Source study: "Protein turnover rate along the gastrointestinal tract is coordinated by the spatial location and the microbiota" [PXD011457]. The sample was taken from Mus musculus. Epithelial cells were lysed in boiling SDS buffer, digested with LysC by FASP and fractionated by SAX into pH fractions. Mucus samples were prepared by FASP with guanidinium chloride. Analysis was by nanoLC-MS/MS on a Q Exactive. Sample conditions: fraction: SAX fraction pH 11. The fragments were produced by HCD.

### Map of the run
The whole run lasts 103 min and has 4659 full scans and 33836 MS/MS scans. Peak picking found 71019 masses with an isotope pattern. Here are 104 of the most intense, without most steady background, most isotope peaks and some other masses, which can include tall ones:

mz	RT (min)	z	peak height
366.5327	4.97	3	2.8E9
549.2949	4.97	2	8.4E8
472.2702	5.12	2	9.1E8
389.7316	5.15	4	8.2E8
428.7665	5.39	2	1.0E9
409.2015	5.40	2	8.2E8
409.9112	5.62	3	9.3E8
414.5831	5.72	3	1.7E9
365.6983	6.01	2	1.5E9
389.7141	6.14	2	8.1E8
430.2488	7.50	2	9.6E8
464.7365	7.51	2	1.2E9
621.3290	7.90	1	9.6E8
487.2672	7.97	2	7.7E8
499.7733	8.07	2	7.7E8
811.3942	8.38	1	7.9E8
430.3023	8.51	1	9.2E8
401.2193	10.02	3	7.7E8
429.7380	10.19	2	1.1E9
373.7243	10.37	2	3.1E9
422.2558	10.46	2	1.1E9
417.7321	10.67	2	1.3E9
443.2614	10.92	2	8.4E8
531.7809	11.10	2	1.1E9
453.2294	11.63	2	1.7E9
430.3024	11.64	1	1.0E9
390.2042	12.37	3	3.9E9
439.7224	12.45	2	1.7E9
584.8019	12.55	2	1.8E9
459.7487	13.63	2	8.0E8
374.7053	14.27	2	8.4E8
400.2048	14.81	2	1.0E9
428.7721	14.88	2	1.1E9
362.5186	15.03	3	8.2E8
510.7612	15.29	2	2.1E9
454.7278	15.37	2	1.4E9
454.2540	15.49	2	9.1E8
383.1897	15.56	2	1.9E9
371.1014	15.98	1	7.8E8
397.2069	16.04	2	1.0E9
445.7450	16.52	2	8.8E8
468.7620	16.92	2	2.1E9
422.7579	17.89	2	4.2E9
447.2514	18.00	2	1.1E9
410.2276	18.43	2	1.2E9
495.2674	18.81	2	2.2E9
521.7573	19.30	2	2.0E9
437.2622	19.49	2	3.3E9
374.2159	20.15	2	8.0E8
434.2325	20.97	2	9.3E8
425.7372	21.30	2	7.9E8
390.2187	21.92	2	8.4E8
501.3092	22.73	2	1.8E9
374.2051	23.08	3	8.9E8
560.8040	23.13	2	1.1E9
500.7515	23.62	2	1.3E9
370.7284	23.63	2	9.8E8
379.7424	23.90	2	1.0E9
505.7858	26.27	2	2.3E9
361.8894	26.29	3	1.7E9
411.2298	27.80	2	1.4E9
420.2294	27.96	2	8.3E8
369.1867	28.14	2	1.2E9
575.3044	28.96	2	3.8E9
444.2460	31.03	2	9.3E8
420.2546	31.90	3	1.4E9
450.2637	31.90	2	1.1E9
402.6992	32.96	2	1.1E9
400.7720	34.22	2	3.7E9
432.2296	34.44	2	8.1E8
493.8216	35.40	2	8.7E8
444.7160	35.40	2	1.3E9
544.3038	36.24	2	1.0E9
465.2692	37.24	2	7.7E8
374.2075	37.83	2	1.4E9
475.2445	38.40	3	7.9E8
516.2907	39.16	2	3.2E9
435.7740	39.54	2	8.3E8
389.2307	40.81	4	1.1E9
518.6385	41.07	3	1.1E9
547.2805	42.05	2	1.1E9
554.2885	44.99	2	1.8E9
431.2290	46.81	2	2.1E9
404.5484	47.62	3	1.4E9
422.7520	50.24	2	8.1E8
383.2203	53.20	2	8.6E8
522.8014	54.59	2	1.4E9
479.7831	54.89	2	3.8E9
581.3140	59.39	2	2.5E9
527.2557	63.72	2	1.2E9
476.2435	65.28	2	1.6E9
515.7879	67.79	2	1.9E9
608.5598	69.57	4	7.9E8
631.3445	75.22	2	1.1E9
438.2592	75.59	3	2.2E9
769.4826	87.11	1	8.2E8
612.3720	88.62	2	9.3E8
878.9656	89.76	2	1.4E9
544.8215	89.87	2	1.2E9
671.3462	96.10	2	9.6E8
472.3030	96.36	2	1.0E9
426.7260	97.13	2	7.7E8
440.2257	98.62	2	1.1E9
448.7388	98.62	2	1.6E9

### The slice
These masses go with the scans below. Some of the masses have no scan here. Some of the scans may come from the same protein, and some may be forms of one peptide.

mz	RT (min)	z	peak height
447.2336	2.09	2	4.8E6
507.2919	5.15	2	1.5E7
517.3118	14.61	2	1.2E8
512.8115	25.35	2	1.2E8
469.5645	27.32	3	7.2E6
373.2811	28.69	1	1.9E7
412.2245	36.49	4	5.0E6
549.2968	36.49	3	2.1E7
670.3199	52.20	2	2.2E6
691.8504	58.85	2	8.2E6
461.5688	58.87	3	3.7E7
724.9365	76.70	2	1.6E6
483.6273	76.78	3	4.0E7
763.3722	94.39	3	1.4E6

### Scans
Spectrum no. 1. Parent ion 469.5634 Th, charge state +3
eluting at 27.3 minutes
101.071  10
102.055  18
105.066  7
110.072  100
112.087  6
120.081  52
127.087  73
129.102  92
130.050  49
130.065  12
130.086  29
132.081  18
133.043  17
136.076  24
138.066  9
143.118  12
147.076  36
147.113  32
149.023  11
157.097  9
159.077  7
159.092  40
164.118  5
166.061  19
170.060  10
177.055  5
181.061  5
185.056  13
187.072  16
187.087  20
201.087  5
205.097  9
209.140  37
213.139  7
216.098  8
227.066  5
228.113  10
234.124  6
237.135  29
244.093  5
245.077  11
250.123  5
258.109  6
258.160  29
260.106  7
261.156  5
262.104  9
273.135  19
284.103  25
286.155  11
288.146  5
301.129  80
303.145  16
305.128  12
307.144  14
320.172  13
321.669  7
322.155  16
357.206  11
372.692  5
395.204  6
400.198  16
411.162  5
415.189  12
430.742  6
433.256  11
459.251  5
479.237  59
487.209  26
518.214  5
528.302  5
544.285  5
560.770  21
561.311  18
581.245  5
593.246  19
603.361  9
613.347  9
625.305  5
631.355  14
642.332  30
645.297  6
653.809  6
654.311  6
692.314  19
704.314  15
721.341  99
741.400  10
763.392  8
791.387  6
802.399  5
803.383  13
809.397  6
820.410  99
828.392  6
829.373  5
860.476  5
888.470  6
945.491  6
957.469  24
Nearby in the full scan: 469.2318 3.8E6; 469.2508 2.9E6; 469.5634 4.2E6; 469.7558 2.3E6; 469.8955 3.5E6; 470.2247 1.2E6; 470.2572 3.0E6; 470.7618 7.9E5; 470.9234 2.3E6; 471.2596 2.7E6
Best candidate: VWYHVC[Carbamidomethyl]SNRGK selected as M+1
Confidence: 90%
Other possibilities: none
Protein: ATP-dependent RNA helicase DDX1 (Ddx1, Q91VR5)
What each peak is: imm(H) at 110.072; imm(R-NH3) at 112.087; y1-H2O at 129.102; y1-NH3 at 130.086; imm(C(cam)) at 133.043; imm(Y) at 136.076; y1 at 147.113; imm(W) at 159.092; a2 at 258.160; b2 at 286.155; int. YHV at 400.198; y8++ at 479.237; int. WYH at 487.209; int. C[Carbamidomethyl]SNR at 518.214; y5-NH3 at 544.285; y9++ at 560.770; y5 at 561.311; y10-NH3++ at 645.297; y10++ at 653.809; y10++ isotope at 654.311; y6-NH3 at 704.314; y6 at 721.341; y7-H2O at 802.399; y7-NH3 at 803.383; y7 at 820.410; y8 at 957.469

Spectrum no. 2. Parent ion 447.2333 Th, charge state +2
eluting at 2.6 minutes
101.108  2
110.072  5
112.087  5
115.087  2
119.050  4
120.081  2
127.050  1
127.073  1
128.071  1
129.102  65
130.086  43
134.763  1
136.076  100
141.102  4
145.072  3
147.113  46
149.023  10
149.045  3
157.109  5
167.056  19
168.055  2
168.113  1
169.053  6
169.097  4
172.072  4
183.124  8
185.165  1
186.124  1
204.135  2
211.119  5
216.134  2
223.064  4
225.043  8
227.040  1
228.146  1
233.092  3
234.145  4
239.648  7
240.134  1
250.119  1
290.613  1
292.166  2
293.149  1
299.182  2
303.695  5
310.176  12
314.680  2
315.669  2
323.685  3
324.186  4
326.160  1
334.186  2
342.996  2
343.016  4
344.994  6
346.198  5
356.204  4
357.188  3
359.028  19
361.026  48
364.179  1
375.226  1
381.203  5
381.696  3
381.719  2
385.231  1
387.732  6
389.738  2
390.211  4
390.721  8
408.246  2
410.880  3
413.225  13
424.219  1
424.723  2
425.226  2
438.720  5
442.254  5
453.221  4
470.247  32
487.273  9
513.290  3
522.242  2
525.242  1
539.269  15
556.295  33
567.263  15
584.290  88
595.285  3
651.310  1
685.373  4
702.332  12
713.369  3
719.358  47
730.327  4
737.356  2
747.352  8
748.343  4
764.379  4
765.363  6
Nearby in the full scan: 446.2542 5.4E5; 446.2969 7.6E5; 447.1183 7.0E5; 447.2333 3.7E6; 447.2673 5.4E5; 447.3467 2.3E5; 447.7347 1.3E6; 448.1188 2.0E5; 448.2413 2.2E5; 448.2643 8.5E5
Best candidate: RAAGGGNYK
Confidence: 99%
Other possibilities: none
Protein: ATP-dependent RNA helicase DDX1 (Ddx1, Q91VR5)
What each peak is: imm(K) at 101.108; imm(R-NH3) at 112.087; y1-H2O at 129.102; y1-NH3 at 130.086; imm(Y) at 136.076; y1 at 147.113; int. GN at 172.072; b2-NH3 at 211.119; b2 at 228.146; y2-H2O at 292.166; y2-NH3 at 293.149; b3 at 299.182; y2 at 310.176; b4 at 356.204; a5 at 385.231; b5 at 413.225; y3 at 424.219; p-NH3++ at 438.720; a6 at 442.254; b6-NH3 at 453.221; b6 at 470.247; a7 at 556.295; b7-NH3 at 567.263; b7 at 584.290; y6 at 595.285; a8 at 719.358; b8-NH3 at 730.327; y8 at 737.356; b8 at 747.352

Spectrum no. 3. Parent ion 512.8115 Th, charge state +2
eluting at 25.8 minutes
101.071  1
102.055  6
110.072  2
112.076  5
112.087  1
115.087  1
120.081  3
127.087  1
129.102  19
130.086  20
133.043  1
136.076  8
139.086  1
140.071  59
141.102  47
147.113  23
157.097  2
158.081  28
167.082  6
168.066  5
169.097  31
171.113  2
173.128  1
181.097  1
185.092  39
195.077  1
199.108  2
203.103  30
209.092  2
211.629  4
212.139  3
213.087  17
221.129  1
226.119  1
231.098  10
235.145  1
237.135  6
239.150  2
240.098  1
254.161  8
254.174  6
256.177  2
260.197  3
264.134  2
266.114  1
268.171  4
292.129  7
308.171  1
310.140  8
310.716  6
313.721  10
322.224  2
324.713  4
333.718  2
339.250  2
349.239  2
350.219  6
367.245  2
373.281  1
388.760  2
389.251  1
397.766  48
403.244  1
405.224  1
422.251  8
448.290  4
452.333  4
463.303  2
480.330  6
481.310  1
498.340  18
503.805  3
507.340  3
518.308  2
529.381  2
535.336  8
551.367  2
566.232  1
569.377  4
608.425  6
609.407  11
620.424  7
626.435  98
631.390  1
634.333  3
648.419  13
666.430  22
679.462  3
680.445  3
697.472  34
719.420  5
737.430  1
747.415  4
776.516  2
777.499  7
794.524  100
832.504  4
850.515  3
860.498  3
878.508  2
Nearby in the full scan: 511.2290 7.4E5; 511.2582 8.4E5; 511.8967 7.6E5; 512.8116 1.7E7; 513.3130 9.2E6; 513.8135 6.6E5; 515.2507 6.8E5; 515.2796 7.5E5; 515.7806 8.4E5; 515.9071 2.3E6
Best candidate: ETPAPRIIK
Confidence: 99%
Other possibilities: none
Protein: Sulfotransferase 1A1 (Sult1a1, P52840)
What each peak is: a1 at 102.055; imm(R-NH3) at 112.087; y1-H2O at 129.102; y1-NH3 at 130.086; int. PA-CO at 141.102; y1 at 147.113; int. PA at 169.097; int. TP-CO at 171.113; int. TP-H2O at 181.097; int. TP at 199.108; a2 at 203.103; b2-H2O at 213.087; b2 at 231.098; int. PR at 254.161; y2 at 260.197; b3-H2O at 310.140; y5++ at 313.721; y6++ at 349.239; int. PRI at 367.245; y3 at 373.281; y7-NH3++ at 389.251; y7++ at 397.766; int. PAPR at 422.251; y8++ at 448.290; int. PRII at 480.330; p-H2O++ at 503.805; y4 at 529.381; int. PAPRI at 535.336; y5-NH3 at 609.407; y5 at 626.435; b6-H2O at 634.333; int. PAPRII at 648.419; y6-NH3 at 680.445; y6 at 697.472; b7-H2O at 747.415; y7-NH3 at 777.499; y7 at 794.524; a8 at 850.515; b8-H2O at 860.498; b8 at 878.508

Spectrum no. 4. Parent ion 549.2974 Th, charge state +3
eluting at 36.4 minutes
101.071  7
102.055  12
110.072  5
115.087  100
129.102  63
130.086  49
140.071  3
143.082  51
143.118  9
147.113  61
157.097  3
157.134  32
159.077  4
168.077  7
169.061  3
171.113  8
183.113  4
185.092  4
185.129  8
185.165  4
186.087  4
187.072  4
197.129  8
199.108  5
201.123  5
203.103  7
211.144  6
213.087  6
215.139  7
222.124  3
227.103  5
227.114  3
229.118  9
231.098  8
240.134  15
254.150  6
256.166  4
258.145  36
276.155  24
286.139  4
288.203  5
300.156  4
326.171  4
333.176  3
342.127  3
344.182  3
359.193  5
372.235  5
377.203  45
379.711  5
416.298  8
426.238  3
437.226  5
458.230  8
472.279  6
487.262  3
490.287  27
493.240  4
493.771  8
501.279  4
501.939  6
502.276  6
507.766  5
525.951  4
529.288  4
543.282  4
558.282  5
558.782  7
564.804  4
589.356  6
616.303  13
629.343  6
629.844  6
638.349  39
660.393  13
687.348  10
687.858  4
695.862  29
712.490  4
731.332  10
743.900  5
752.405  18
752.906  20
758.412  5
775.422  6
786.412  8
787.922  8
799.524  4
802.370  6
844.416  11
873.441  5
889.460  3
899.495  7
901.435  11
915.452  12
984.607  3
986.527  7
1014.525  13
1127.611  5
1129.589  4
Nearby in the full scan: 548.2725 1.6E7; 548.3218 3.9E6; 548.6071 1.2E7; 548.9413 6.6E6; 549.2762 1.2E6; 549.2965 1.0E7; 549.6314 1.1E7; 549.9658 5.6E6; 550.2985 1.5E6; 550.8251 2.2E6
Best candidate: AALDSRKEDAVLTEK
Confidence: 99%
Other possibilities: none
Protein: Sulfhydryl oxidase 1 (Qsox1, Q8BND5)
What each peak is: imm(E) at 102.055; a2 at 115.087; y1-H2O at 129.102; y1-NH3 at 130.086; b2 at 143.082; int. AV-CO at 143.118; y1 at 147.113; int. AL-CO at 157.134; int. DA-CO at 159.077; int. AV at 171.113; int. AL at 185.129; int. DA at 187.072; int. LT-H2O at 197.129; int. LD-CO at 201.123; int. TE-CO at 203.103; int. TE-H2O at 213.087; int. LT at 215.139; int. LD at 229.118; int. TE at 231.098; b3 at 256.166; y2-H2O at 258.145; y2 at 276.155; int. DAV at 286.139; int. ALD at 300.156; int. LTE-H2O at 326.171; int. LTE at 344.182; y3-H2O at 359.193; int. SRK at 372.235; y3 at 377.203; b5 at 458.230; y4-H2O at 472.279; int. DSRK at 487.262; y4 at 490.287; int. SRKE at 501.279; y13+++ at 501.939; y13+++ isotope at 502.276; y5 at 589.356; y11-H2O++ at 629.343; y11-H2O++ isotope at 629.844; y11++ at 638.349; y6 at 660.393; y12-NH3++ at 687.348; y12++ at 695.862; y13++ at 752.405; y13++ isotope at 752.906; y7 at 775.422; y14++ at 787.922

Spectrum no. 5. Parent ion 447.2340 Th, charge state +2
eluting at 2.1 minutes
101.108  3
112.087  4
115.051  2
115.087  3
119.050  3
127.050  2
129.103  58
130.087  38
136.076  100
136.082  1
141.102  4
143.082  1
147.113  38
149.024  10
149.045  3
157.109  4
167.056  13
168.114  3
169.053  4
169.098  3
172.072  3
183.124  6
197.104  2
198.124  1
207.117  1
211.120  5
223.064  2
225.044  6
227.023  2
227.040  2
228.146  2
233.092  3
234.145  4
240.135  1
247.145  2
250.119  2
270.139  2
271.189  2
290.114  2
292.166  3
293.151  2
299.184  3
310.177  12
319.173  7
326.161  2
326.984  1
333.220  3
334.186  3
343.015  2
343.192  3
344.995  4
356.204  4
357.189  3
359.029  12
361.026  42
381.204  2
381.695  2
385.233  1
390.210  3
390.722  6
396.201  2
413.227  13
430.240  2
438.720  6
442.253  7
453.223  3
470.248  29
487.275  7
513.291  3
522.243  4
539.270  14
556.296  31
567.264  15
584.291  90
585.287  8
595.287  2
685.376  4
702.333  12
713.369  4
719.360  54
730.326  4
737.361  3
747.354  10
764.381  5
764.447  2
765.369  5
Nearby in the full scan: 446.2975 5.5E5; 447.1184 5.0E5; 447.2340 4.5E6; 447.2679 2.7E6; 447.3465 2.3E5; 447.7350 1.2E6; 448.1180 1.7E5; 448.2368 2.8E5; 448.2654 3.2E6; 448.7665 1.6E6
The same precursor as scan 2. Recurring here: scan 2's b5, b6, b7, b8, y1, y2, y6 and y8.
Best candidate: RAAGGGNYK
Confidence: 99%
Other possibilities: none
Protein: ATP-dependent RNA helicase DDX1 (Ddx1, Q91VR5)
What each peak is: imm(K) at 101.108; imm(R-NH3) at 112.087; int. GG at 115.051; int. AA-CO at 115.087; y1-H2O at 129.103; y1-NH3 at 130.087; imm(Y) at 136.076; int. AA at 143.082; y1 at 147.113; int. GN at 172.072; b5++ at 207.117; b2-NH3 at 211.120; b2 at 228.146; a3 at 271.189; y2-H2O at 292.166; y2-NH3 at 293.151; b3 at 299.184; y2 at 310.177; b4 at 356.204; a5 at 385.233; b5-NH3 at 396.201; b5 at 413.227; p-NH3++ at 438.720; a6 at 442.253; b6-NH3 at 453.223; b6 at 470.248; a7 at 556.296; b7-NH3 at 567.264; b7 at 584.291; y6 at 595.287; a8 at 719.360; b8-NH3 at 730.326; y8 at 737.361; b8 at 747.354

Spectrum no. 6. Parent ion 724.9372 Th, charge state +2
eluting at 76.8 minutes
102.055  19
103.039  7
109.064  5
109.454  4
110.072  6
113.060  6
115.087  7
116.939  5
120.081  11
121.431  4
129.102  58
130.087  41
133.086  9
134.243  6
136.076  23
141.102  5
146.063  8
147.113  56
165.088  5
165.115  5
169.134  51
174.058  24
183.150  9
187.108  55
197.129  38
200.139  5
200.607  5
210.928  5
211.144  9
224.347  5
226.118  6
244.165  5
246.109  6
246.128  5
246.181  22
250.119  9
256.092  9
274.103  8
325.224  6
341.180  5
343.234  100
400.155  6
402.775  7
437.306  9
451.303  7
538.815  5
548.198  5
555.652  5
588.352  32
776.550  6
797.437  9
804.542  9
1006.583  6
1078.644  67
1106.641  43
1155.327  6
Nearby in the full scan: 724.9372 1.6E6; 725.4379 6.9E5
Best candidate: [Acetyl]-MEPLRKPLVPVK
Confidence: 99%
Other possibilities: none
Protein: Sulfotransferase 1A1 (Sult1a1, P52840)
What each peak is: imm(E) at 102.055; y1-H2O at 129.102; y1-NH3 at 130.087; a1 at 146.063; y1 at 147.113; b1 at 174.058; y2 at 246.181; y3-H2O at 325.224; y3 at 343.234; b3 at 400.155; b6 at 797.437; a9 at 1078.644; b9 at 1106.641

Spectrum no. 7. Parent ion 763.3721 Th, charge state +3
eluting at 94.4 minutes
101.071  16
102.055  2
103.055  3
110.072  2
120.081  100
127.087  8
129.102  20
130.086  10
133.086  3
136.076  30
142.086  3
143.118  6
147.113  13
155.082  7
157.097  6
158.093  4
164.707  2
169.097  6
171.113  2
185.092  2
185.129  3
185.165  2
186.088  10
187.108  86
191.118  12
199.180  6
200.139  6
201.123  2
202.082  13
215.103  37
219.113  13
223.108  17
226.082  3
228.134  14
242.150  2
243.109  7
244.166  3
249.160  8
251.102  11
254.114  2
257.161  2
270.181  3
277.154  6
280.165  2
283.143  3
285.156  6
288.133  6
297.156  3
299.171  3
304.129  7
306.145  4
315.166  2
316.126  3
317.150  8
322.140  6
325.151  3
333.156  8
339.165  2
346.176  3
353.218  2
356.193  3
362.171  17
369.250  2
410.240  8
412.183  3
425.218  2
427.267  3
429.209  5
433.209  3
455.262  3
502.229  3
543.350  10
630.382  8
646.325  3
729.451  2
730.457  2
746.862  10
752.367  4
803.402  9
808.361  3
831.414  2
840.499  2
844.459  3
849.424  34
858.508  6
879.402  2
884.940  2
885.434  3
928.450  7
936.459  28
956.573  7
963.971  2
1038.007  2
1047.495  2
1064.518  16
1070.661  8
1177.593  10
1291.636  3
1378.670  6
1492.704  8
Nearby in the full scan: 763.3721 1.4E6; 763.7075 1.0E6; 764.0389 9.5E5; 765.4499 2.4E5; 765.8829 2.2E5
Best candidate: DVFASYLNSNIQSPSMRSSGK
Confidence: 99%
Other possibilities: none
Protein: Zinc finger CCHC domain-containing protein 8 (Zcchc8, Q9CYA6)
What each peak is: imm(Q) at 101.071; imm(F) at 120.081; y1-H2O at 129.102; y1-NH3 at 130.086; imm(Y) at 136.076; y1 at 147.113; int. SP-CO at 157.097; int. SP at 185.092; a2 at 187.108; int. FA-CO at 191.118; int. LN-CO at 200.139; int. NS at 202.082; b2 at 215.103; int. FA at 219.113; int. SY-CO at 223.108; int. LN at 228.134; int. IQ at 242.150; int. YL-CO at 249.160; int. SY at 251.102; int. YL at 277.154; int. FAS-H2O at 288.133; int. LNS-H2O at 297.156; int. ASY-H2O at 304.129; int. FAS at 306.145; int. LNS at 315.166; int. NSN at 316.126; int. ASY at 322.140; int. NIQ at 356.193; b3 at 362.171; y8++ at 425.218; int. LNSN at 429.209; b4 at 433.209; b5-H2O at 502.229; y12++ at 646.325; y14++ at 746.862; y7 at 752.367; y15++ at 803.402; y8-H2O at 831.414; y8 at 849.424; y16++ at 884.940; y17++ at 928.450; y9 at 936.459; y18++ at 963.971; y10-NH3 at 1047.495; y10 at 1064.518; y11 at 1177.593; y12 at 1291.636; y13 at 1378.670; y14 at 1492.704

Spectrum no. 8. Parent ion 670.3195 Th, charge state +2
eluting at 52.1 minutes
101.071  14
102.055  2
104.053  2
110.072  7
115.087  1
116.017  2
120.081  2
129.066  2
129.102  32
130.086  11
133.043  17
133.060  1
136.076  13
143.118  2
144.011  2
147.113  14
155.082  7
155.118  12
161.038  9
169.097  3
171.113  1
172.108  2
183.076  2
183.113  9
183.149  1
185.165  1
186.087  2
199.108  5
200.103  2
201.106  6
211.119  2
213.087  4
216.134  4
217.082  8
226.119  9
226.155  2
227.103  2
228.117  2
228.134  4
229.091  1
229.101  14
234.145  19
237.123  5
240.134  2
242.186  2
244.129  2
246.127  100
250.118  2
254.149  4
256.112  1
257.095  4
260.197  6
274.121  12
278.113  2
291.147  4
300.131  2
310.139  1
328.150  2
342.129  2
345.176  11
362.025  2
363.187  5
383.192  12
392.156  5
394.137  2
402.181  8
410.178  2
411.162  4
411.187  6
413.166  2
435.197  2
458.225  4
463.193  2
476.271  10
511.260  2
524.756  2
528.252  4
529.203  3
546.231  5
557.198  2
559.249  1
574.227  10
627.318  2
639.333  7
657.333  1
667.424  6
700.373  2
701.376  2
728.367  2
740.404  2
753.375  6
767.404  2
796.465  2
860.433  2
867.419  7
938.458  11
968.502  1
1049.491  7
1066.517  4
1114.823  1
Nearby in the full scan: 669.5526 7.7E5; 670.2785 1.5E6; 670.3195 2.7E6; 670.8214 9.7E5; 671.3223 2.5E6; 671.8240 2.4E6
Best candidate: C[Carbamidomethyl]LQANNYLESK
Confidence: 99%
Other possibilities: none
Protein: Cx9C motif-containing protein 4 (Cmc4, Q61908)
What each peak is: imm(Q) at 101.071; imm(E) at 102.055; y1-H2O at 129.102; y1-NH3 at 130.086; a1 at 133.043; imm(Y) at 136.076; y1 at 147.113; int. QA-CO at 172.108; int. AN at 186.087; int. QA at 200.103; y2-H2O at 216.134; int. ES at 217.082; int. NN at 229.091; y2 at 234.145; a2 at 246.127; int. NY-CO at 250.118; b2-H2O at 256.112; b2 at 274.121; int. NY at 278.113; int. ANN at 300.131; y3-H2O at 345.176; y3 at 363.187; int. NNY at 392.156; b3 at 402.181; int. ANNY at 463.193; y4 at 476.271; y9-H2O++ at 524.756; y5 at 639.333; y6 at 753.375; y7 at 867.419; y8 at 938.458; y9-NH3 at 1049.491; y9 at 1066.517

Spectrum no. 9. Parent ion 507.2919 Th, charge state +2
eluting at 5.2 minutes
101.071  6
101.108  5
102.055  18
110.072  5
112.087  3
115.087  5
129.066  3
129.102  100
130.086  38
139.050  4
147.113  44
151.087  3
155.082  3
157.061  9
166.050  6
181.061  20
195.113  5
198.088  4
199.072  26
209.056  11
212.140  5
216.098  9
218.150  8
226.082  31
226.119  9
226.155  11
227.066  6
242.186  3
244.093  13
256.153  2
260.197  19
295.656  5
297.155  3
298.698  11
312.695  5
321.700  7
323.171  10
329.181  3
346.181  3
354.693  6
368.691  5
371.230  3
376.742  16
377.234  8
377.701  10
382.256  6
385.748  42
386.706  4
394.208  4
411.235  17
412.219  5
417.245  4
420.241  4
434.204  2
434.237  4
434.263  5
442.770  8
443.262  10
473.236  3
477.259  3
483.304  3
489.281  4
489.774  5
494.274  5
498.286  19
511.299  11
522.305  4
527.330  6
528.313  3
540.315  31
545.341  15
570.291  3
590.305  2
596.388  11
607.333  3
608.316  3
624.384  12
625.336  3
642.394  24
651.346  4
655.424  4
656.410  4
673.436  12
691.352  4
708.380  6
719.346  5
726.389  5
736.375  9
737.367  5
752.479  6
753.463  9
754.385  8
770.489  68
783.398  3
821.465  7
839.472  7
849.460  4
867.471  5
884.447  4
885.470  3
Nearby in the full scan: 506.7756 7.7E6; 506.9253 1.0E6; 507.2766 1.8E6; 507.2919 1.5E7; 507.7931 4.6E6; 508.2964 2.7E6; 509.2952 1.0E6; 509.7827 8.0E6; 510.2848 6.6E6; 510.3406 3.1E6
Best candidate: ENPKREIK
Confidence: 99%
Other possibilities: none
Protein: Sulfotransferase 1A1 (Sult1a1, P52840)
What each peak is: imm(K) at 101.108; a1 at 102.055; imm(R-NH3) at 112.087; y1-H2O at 129.102; y1-NH3 at 130.086; y1 at 147.113; a2 at 216.098; b2-H2O at 226.082; b4-H2O++ at 226.119; int. PK at 226.155; b2-NH3 at 227.066; y2-H2O at 242.186; b2 at 244.093; y2 at 260.197; b6-H2O++ at 368.691; y3-H2O at 371.230; y6-H2O++ at 376.742; y6-NH3++ at 377.234; b6++ at 377.701; int. PKR at 382.256; y6++ at 385.748; b7++ at 434.237; y7++ at 442.770; p-H2O++ at 498.286; int. PKRE at 511.299; y4-H2O at 527.330; y4-NH3 at 528.313; y4 at 545.341; b5-H2O at 607.333; b5-NH3 at 608.316; int. PKREI at 624.384; b5 at 625.336; y5-H2O at 655.424; y5-NH3 at 656.410; y5 at 673.436; a6 at 726.389; b6-H2O at 736.375; y6-H2O at 752.479; y6-NH3 at 753.463; b6 at 754.385; y6 at 770.489; a7 at 839.472; b7-H2O at 849.460; b7 at 867.471

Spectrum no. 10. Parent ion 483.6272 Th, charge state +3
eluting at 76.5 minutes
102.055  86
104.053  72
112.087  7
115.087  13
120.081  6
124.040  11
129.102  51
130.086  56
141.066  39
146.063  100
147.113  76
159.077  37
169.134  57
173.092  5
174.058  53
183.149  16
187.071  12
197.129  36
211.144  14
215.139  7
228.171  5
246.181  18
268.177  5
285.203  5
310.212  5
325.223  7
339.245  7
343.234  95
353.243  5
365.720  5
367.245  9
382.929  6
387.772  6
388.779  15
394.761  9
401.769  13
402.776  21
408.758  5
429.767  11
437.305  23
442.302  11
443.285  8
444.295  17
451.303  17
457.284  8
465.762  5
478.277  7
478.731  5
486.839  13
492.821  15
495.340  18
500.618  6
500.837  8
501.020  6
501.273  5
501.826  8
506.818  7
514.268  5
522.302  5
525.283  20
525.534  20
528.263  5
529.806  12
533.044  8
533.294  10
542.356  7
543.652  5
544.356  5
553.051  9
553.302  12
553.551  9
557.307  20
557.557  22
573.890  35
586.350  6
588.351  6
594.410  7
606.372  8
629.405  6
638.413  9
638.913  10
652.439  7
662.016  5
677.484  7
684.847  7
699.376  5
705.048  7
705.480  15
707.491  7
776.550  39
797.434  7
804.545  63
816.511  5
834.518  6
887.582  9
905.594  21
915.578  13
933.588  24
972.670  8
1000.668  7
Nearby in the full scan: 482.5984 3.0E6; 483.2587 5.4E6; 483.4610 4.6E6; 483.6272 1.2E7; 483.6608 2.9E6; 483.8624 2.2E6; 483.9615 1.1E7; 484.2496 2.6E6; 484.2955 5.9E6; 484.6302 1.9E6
The same neutral mass as scan 6, at another charge and at about the same time. The peaks in common include that scan's b1, b6, y1, y2 and y3.
Best candidate: [Acetyl]-MEPLRKPLVPVK
Confidence: 99%
Other possibilities: none
Protein: Sulfotransferase 1A1 (Sult1a1, P52840)
What each peak is: imm(E) at 102.055; imm(M) at 104.053; imm(R-NH3) at 112.087; y1-H2O at 129.102; y1-NH3 at 130.086; a1 at 146.063; y1 at 147.113; b1 at 174.058; y2-H2O at 228.171; y2 at 246.181; int. PLV at 310.212; y3-H2O at 325.223; y3 at 343.234; int. PLR at 367.245; y10+++ at 382.929; y4 at 442.302; int. PLRK at 495.340; y10++ at 573.890; y11-H2O++ at 629.405; y11++ at 638.413; y11++ isotope at 638.913; y6 at 652.439; int. PLRKPL at 705.480; b6 at 797.434

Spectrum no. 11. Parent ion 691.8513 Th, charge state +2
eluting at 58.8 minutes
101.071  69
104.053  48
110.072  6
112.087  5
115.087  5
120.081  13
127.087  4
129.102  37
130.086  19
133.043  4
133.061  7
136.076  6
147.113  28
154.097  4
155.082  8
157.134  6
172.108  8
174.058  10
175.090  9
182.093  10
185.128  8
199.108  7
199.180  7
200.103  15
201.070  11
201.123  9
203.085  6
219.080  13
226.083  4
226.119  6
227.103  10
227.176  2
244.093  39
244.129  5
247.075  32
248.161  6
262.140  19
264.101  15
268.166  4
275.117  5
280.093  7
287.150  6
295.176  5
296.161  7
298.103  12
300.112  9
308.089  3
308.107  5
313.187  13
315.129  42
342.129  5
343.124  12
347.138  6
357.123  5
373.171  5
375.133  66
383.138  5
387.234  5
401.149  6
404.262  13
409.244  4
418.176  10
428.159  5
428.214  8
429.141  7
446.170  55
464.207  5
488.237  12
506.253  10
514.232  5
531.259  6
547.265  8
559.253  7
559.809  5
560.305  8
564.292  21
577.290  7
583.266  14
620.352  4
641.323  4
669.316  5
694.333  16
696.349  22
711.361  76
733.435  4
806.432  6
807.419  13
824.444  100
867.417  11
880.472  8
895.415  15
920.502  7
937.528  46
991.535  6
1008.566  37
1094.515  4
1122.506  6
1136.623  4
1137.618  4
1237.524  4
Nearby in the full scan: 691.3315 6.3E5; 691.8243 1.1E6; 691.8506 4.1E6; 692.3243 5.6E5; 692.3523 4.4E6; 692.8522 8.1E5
Best candidate: MDQAIIFC[Carbamidomethyl]RTK
Confidence: 99%
Other possibilities: none
Protein: ATP-dependent RNA helicase DDX1 (Ddx1, Q91VR5)
What each peak is: imm(Q) at 101.071; imm(M) at 104.053; imm(R-NH3) at 112.087; imm(F) at 120.081; y1-H2O at 129.102; y1-NH3 at 130.086; imm(C(cam)) at 133.043; y1 at 147.113; int. AI-CO at 157.134; int. QA-CO at 172.108; int. AI at 185.128; int. II-CO at 199.180; int. QA at 200.103; a2 at 219.080; int. II at 227.176; int. DQ at 244.093; b2 at 247.075; y2 at 248.161; int. FC[Carbamidomethyl] at 308.107; int. QAI at 313.187; int. DQA at 315.129; a3 at 347.138; b3-H2O at 357.123; b3 at 375.133; y3-NH3 at 387.234; y3 at 404.262; a4 at 418.176; b4-H2O at 428.159; int. DQAI at 428.214; b4-NH3 at 429.141; b4 at 446.170; int. FC[Carbamidomethyl]R at 464.207; a5 at 531.259; y4-NH3 at 547.265; b5 at 559.253; y9-H2O++ at 559.809; y9-NH3++ at 560.305; y4 at 564.292; int. IFC[Carbamidomethyl]R at 577.290; y5-NH3 at 694.333; y5 at 711.361; y6-H2O at 806.432; y6-NH3 at 807.419; y6 at 824.444; y7-NH3 at 920.502; y7 at 937.528; y8-NH3 at 991.535; y8 at 1008.566; y9 at 1136.623; y9 isotope at 1137.618
Likely co-fragmented peptide: MAFRYPEPEDK, 2+, precursor 691.82. Ions: b2 at 203.085; y2 at 262.140; y4 at 488.237; b4 at 506.253; b5 at 669.316; b7 at 895.415

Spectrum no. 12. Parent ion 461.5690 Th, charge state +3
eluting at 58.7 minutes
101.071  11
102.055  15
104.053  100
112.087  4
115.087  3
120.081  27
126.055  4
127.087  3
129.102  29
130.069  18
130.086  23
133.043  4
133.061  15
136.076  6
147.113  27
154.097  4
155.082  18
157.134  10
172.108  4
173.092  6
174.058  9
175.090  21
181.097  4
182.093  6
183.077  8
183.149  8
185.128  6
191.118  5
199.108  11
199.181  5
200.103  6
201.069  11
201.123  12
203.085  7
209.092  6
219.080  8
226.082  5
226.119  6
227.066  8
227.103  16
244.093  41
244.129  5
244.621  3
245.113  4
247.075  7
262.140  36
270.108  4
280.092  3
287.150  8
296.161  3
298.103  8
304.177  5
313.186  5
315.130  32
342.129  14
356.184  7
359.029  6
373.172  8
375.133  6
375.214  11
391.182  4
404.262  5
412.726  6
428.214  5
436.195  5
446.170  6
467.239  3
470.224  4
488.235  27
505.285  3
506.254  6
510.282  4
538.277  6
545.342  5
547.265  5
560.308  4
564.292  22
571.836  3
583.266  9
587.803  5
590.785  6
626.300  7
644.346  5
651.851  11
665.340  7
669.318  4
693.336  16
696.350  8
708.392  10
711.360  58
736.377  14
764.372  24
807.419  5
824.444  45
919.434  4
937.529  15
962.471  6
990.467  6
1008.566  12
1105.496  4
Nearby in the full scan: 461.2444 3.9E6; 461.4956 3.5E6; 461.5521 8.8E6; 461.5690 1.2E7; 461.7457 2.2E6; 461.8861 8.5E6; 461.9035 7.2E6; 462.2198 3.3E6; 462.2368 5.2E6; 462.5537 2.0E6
Same neutral mass as scan 11, in a different charge state and at about the same time. Recurring here: scan 11's b4, y1, y3, y4, y5, y6, y7 and y8.
Best candidate: MDQAIIFC[Carbamidomethyl]RTK
Confidence: 99%
Other possibilities: none
Protein: ATP-dependent RNA helicase DDX1 (Ddx1, Q91VR5)
What each peak is: imm(Q) at 101.071; imm(M) at 104.053; imm(R-NH3) at 112.087; imm(F) at 120.081; y1-H2O at 129.102; y1-NH3 at 130.086; imm(C(cam)) at 133.043; y1 at 147.113; a2 at 219.080; b2 at 247.075; int. QAI at 313.186; int. DQA at 315.130; y5++ at 356.184; b3 at 375.133; y3 at 404.262; y6++ at 412.726; int. DQAI at 428.214; b4 at 446.170; y4-NH3 at 547.265; y9-NH3++ at 560.308; y4 at 564.292; y5 at 711.360; y6-NH3 at 807.419; y6 at 824.444; y7 at 937.529; y8 at 1008.566
Likely co-fragmented peptide: MAFRYPEPEDK, 3+, precursor 461.55. Ions: b2 at 203.085; y2 at 262.140; y3 at 391.182; y4 at 488.235; b4 at 506.254; b5 at 669.318

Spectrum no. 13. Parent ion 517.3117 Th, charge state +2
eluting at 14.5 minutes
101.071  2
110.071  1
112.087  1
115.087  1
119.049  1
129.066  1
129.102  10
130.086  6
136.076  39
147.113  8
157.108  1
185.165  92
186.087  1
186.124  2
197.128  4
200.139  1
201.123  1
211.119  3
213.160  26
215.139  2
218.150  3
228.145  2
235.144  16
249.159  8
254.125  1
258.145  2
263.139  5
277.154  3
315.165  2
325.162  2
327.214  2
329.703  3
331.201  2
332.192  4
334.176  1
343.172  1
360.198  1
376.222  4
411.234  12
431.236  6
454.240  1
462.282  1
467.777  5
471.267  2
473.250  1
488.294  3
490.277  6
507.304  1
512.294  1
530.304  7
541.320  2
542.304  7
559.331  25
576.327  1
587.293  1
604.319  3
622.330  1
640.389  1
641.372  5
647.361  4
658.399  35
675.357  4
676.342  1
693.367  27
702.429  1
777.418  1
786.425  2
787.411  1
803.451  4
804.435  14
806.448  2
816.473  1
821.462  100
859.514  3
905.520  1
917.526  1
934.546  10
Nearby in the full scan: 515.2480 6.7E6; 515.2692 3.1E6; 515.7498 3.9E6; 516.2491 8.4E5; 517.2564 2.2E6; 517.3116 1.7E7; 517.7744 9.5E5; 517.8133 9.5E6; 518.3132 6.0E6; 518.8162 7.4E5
Best candidate: VIYVARNAK
Confidence: 99%
Other possibilities: none
Protein: Sulfotransferase 1A1 (Sult1a1, P52840)
What each peak is: imm(R-NH3) at 112.087; y1-H2O at 129.102; y1-NH3 at 130.086; imm(Y) at 136.076; y1 at 147.113; a2 at 185.165; int. NA at 186.087; y2-H2O at 200.139; y2-NH3 at 201.123; b2 at 213.160; y2 at 218.150; int. AR at 228.145; int. YV-CO at 235.144; int. IY-CO at 249.159; int. YV at 263.139; int. IY at 277.154; y3-NH3 at 315.165; int. VAR at 327.214; y6++ at 329.703; y3 at 332.192; int. YVA at 334.176; b3 at 376.222; y7++ at 411.234; y8++ at 467.777; y4-NH3 at 471.267; y4 at 488.294; int. YVAR at 490.277; y5-NH3 at 542.304; y5 at 559.331; y6-NH3 at 641.372; y6 at 658.399; b6 at 702.429; y7-NH3 at 804.435; b7 at 816.473; y7 at 821.462; y8-NH3 at 917.526; y8 at 934.546

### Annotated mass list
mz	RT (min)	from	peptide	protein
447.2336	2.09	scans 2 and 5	RAAGGGNYK	Ddx1
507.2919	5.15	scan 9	ENPKREIK	Sult1a1
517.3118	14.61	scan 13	VIYVARNAK	Sult1a1
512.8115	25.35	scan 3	ETPAPRIIK	Sult1a1
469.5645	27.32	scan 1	VWYHVC[Carbamidomethyl]SNRGK selected as M+1	Ddx1
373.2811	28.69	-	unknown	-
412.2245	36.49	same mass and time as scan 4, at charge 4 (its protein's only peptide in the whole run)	AALDSRKEDAVLTEK	Qsox1 (rests on one peptide)
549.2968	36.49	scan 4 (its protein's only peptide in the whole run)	AALDSRKEDAVLTEK	Qsox1 (rests on one peptide)
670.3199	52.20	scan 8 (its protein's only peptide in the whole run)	C[Carbamidomethyl]LQANNYLESK	Cmc4 (rests on one peptide)
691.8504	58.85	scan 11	MDQAIIFC[Carbamidomethyl]RTK	Ddx1
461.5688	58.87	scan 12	MDQAIIFC[Carbamidomethyl]RTK	Ddx1
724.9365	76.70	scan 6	[Acetyl]-MEPLRKPLVPVK	Sult1a1
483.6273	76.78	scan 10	[Acetyl]-MEPLRKPLVPVK	Sult1a1
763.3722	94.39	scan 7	DVFASYLNSNIQSPSMRSSGK	Zcchc8

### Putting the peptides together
- Scans 1, 2, 5, 11 and 12: 3 peptides of ATP-dependent RNA helicase DDX1 (Ddx1, Q91VR5). These scans cover residues 506-516, 626-636 and 694-702 of its 740 residues.
- Scans 3, 6, 9, 10 and 13: 4 peptides of Sulfotransferase 1A1 (Sult1a1, P52840). These scans cover residues 1-12, 94-102, 121-129 and 194-201 of its 291 residues.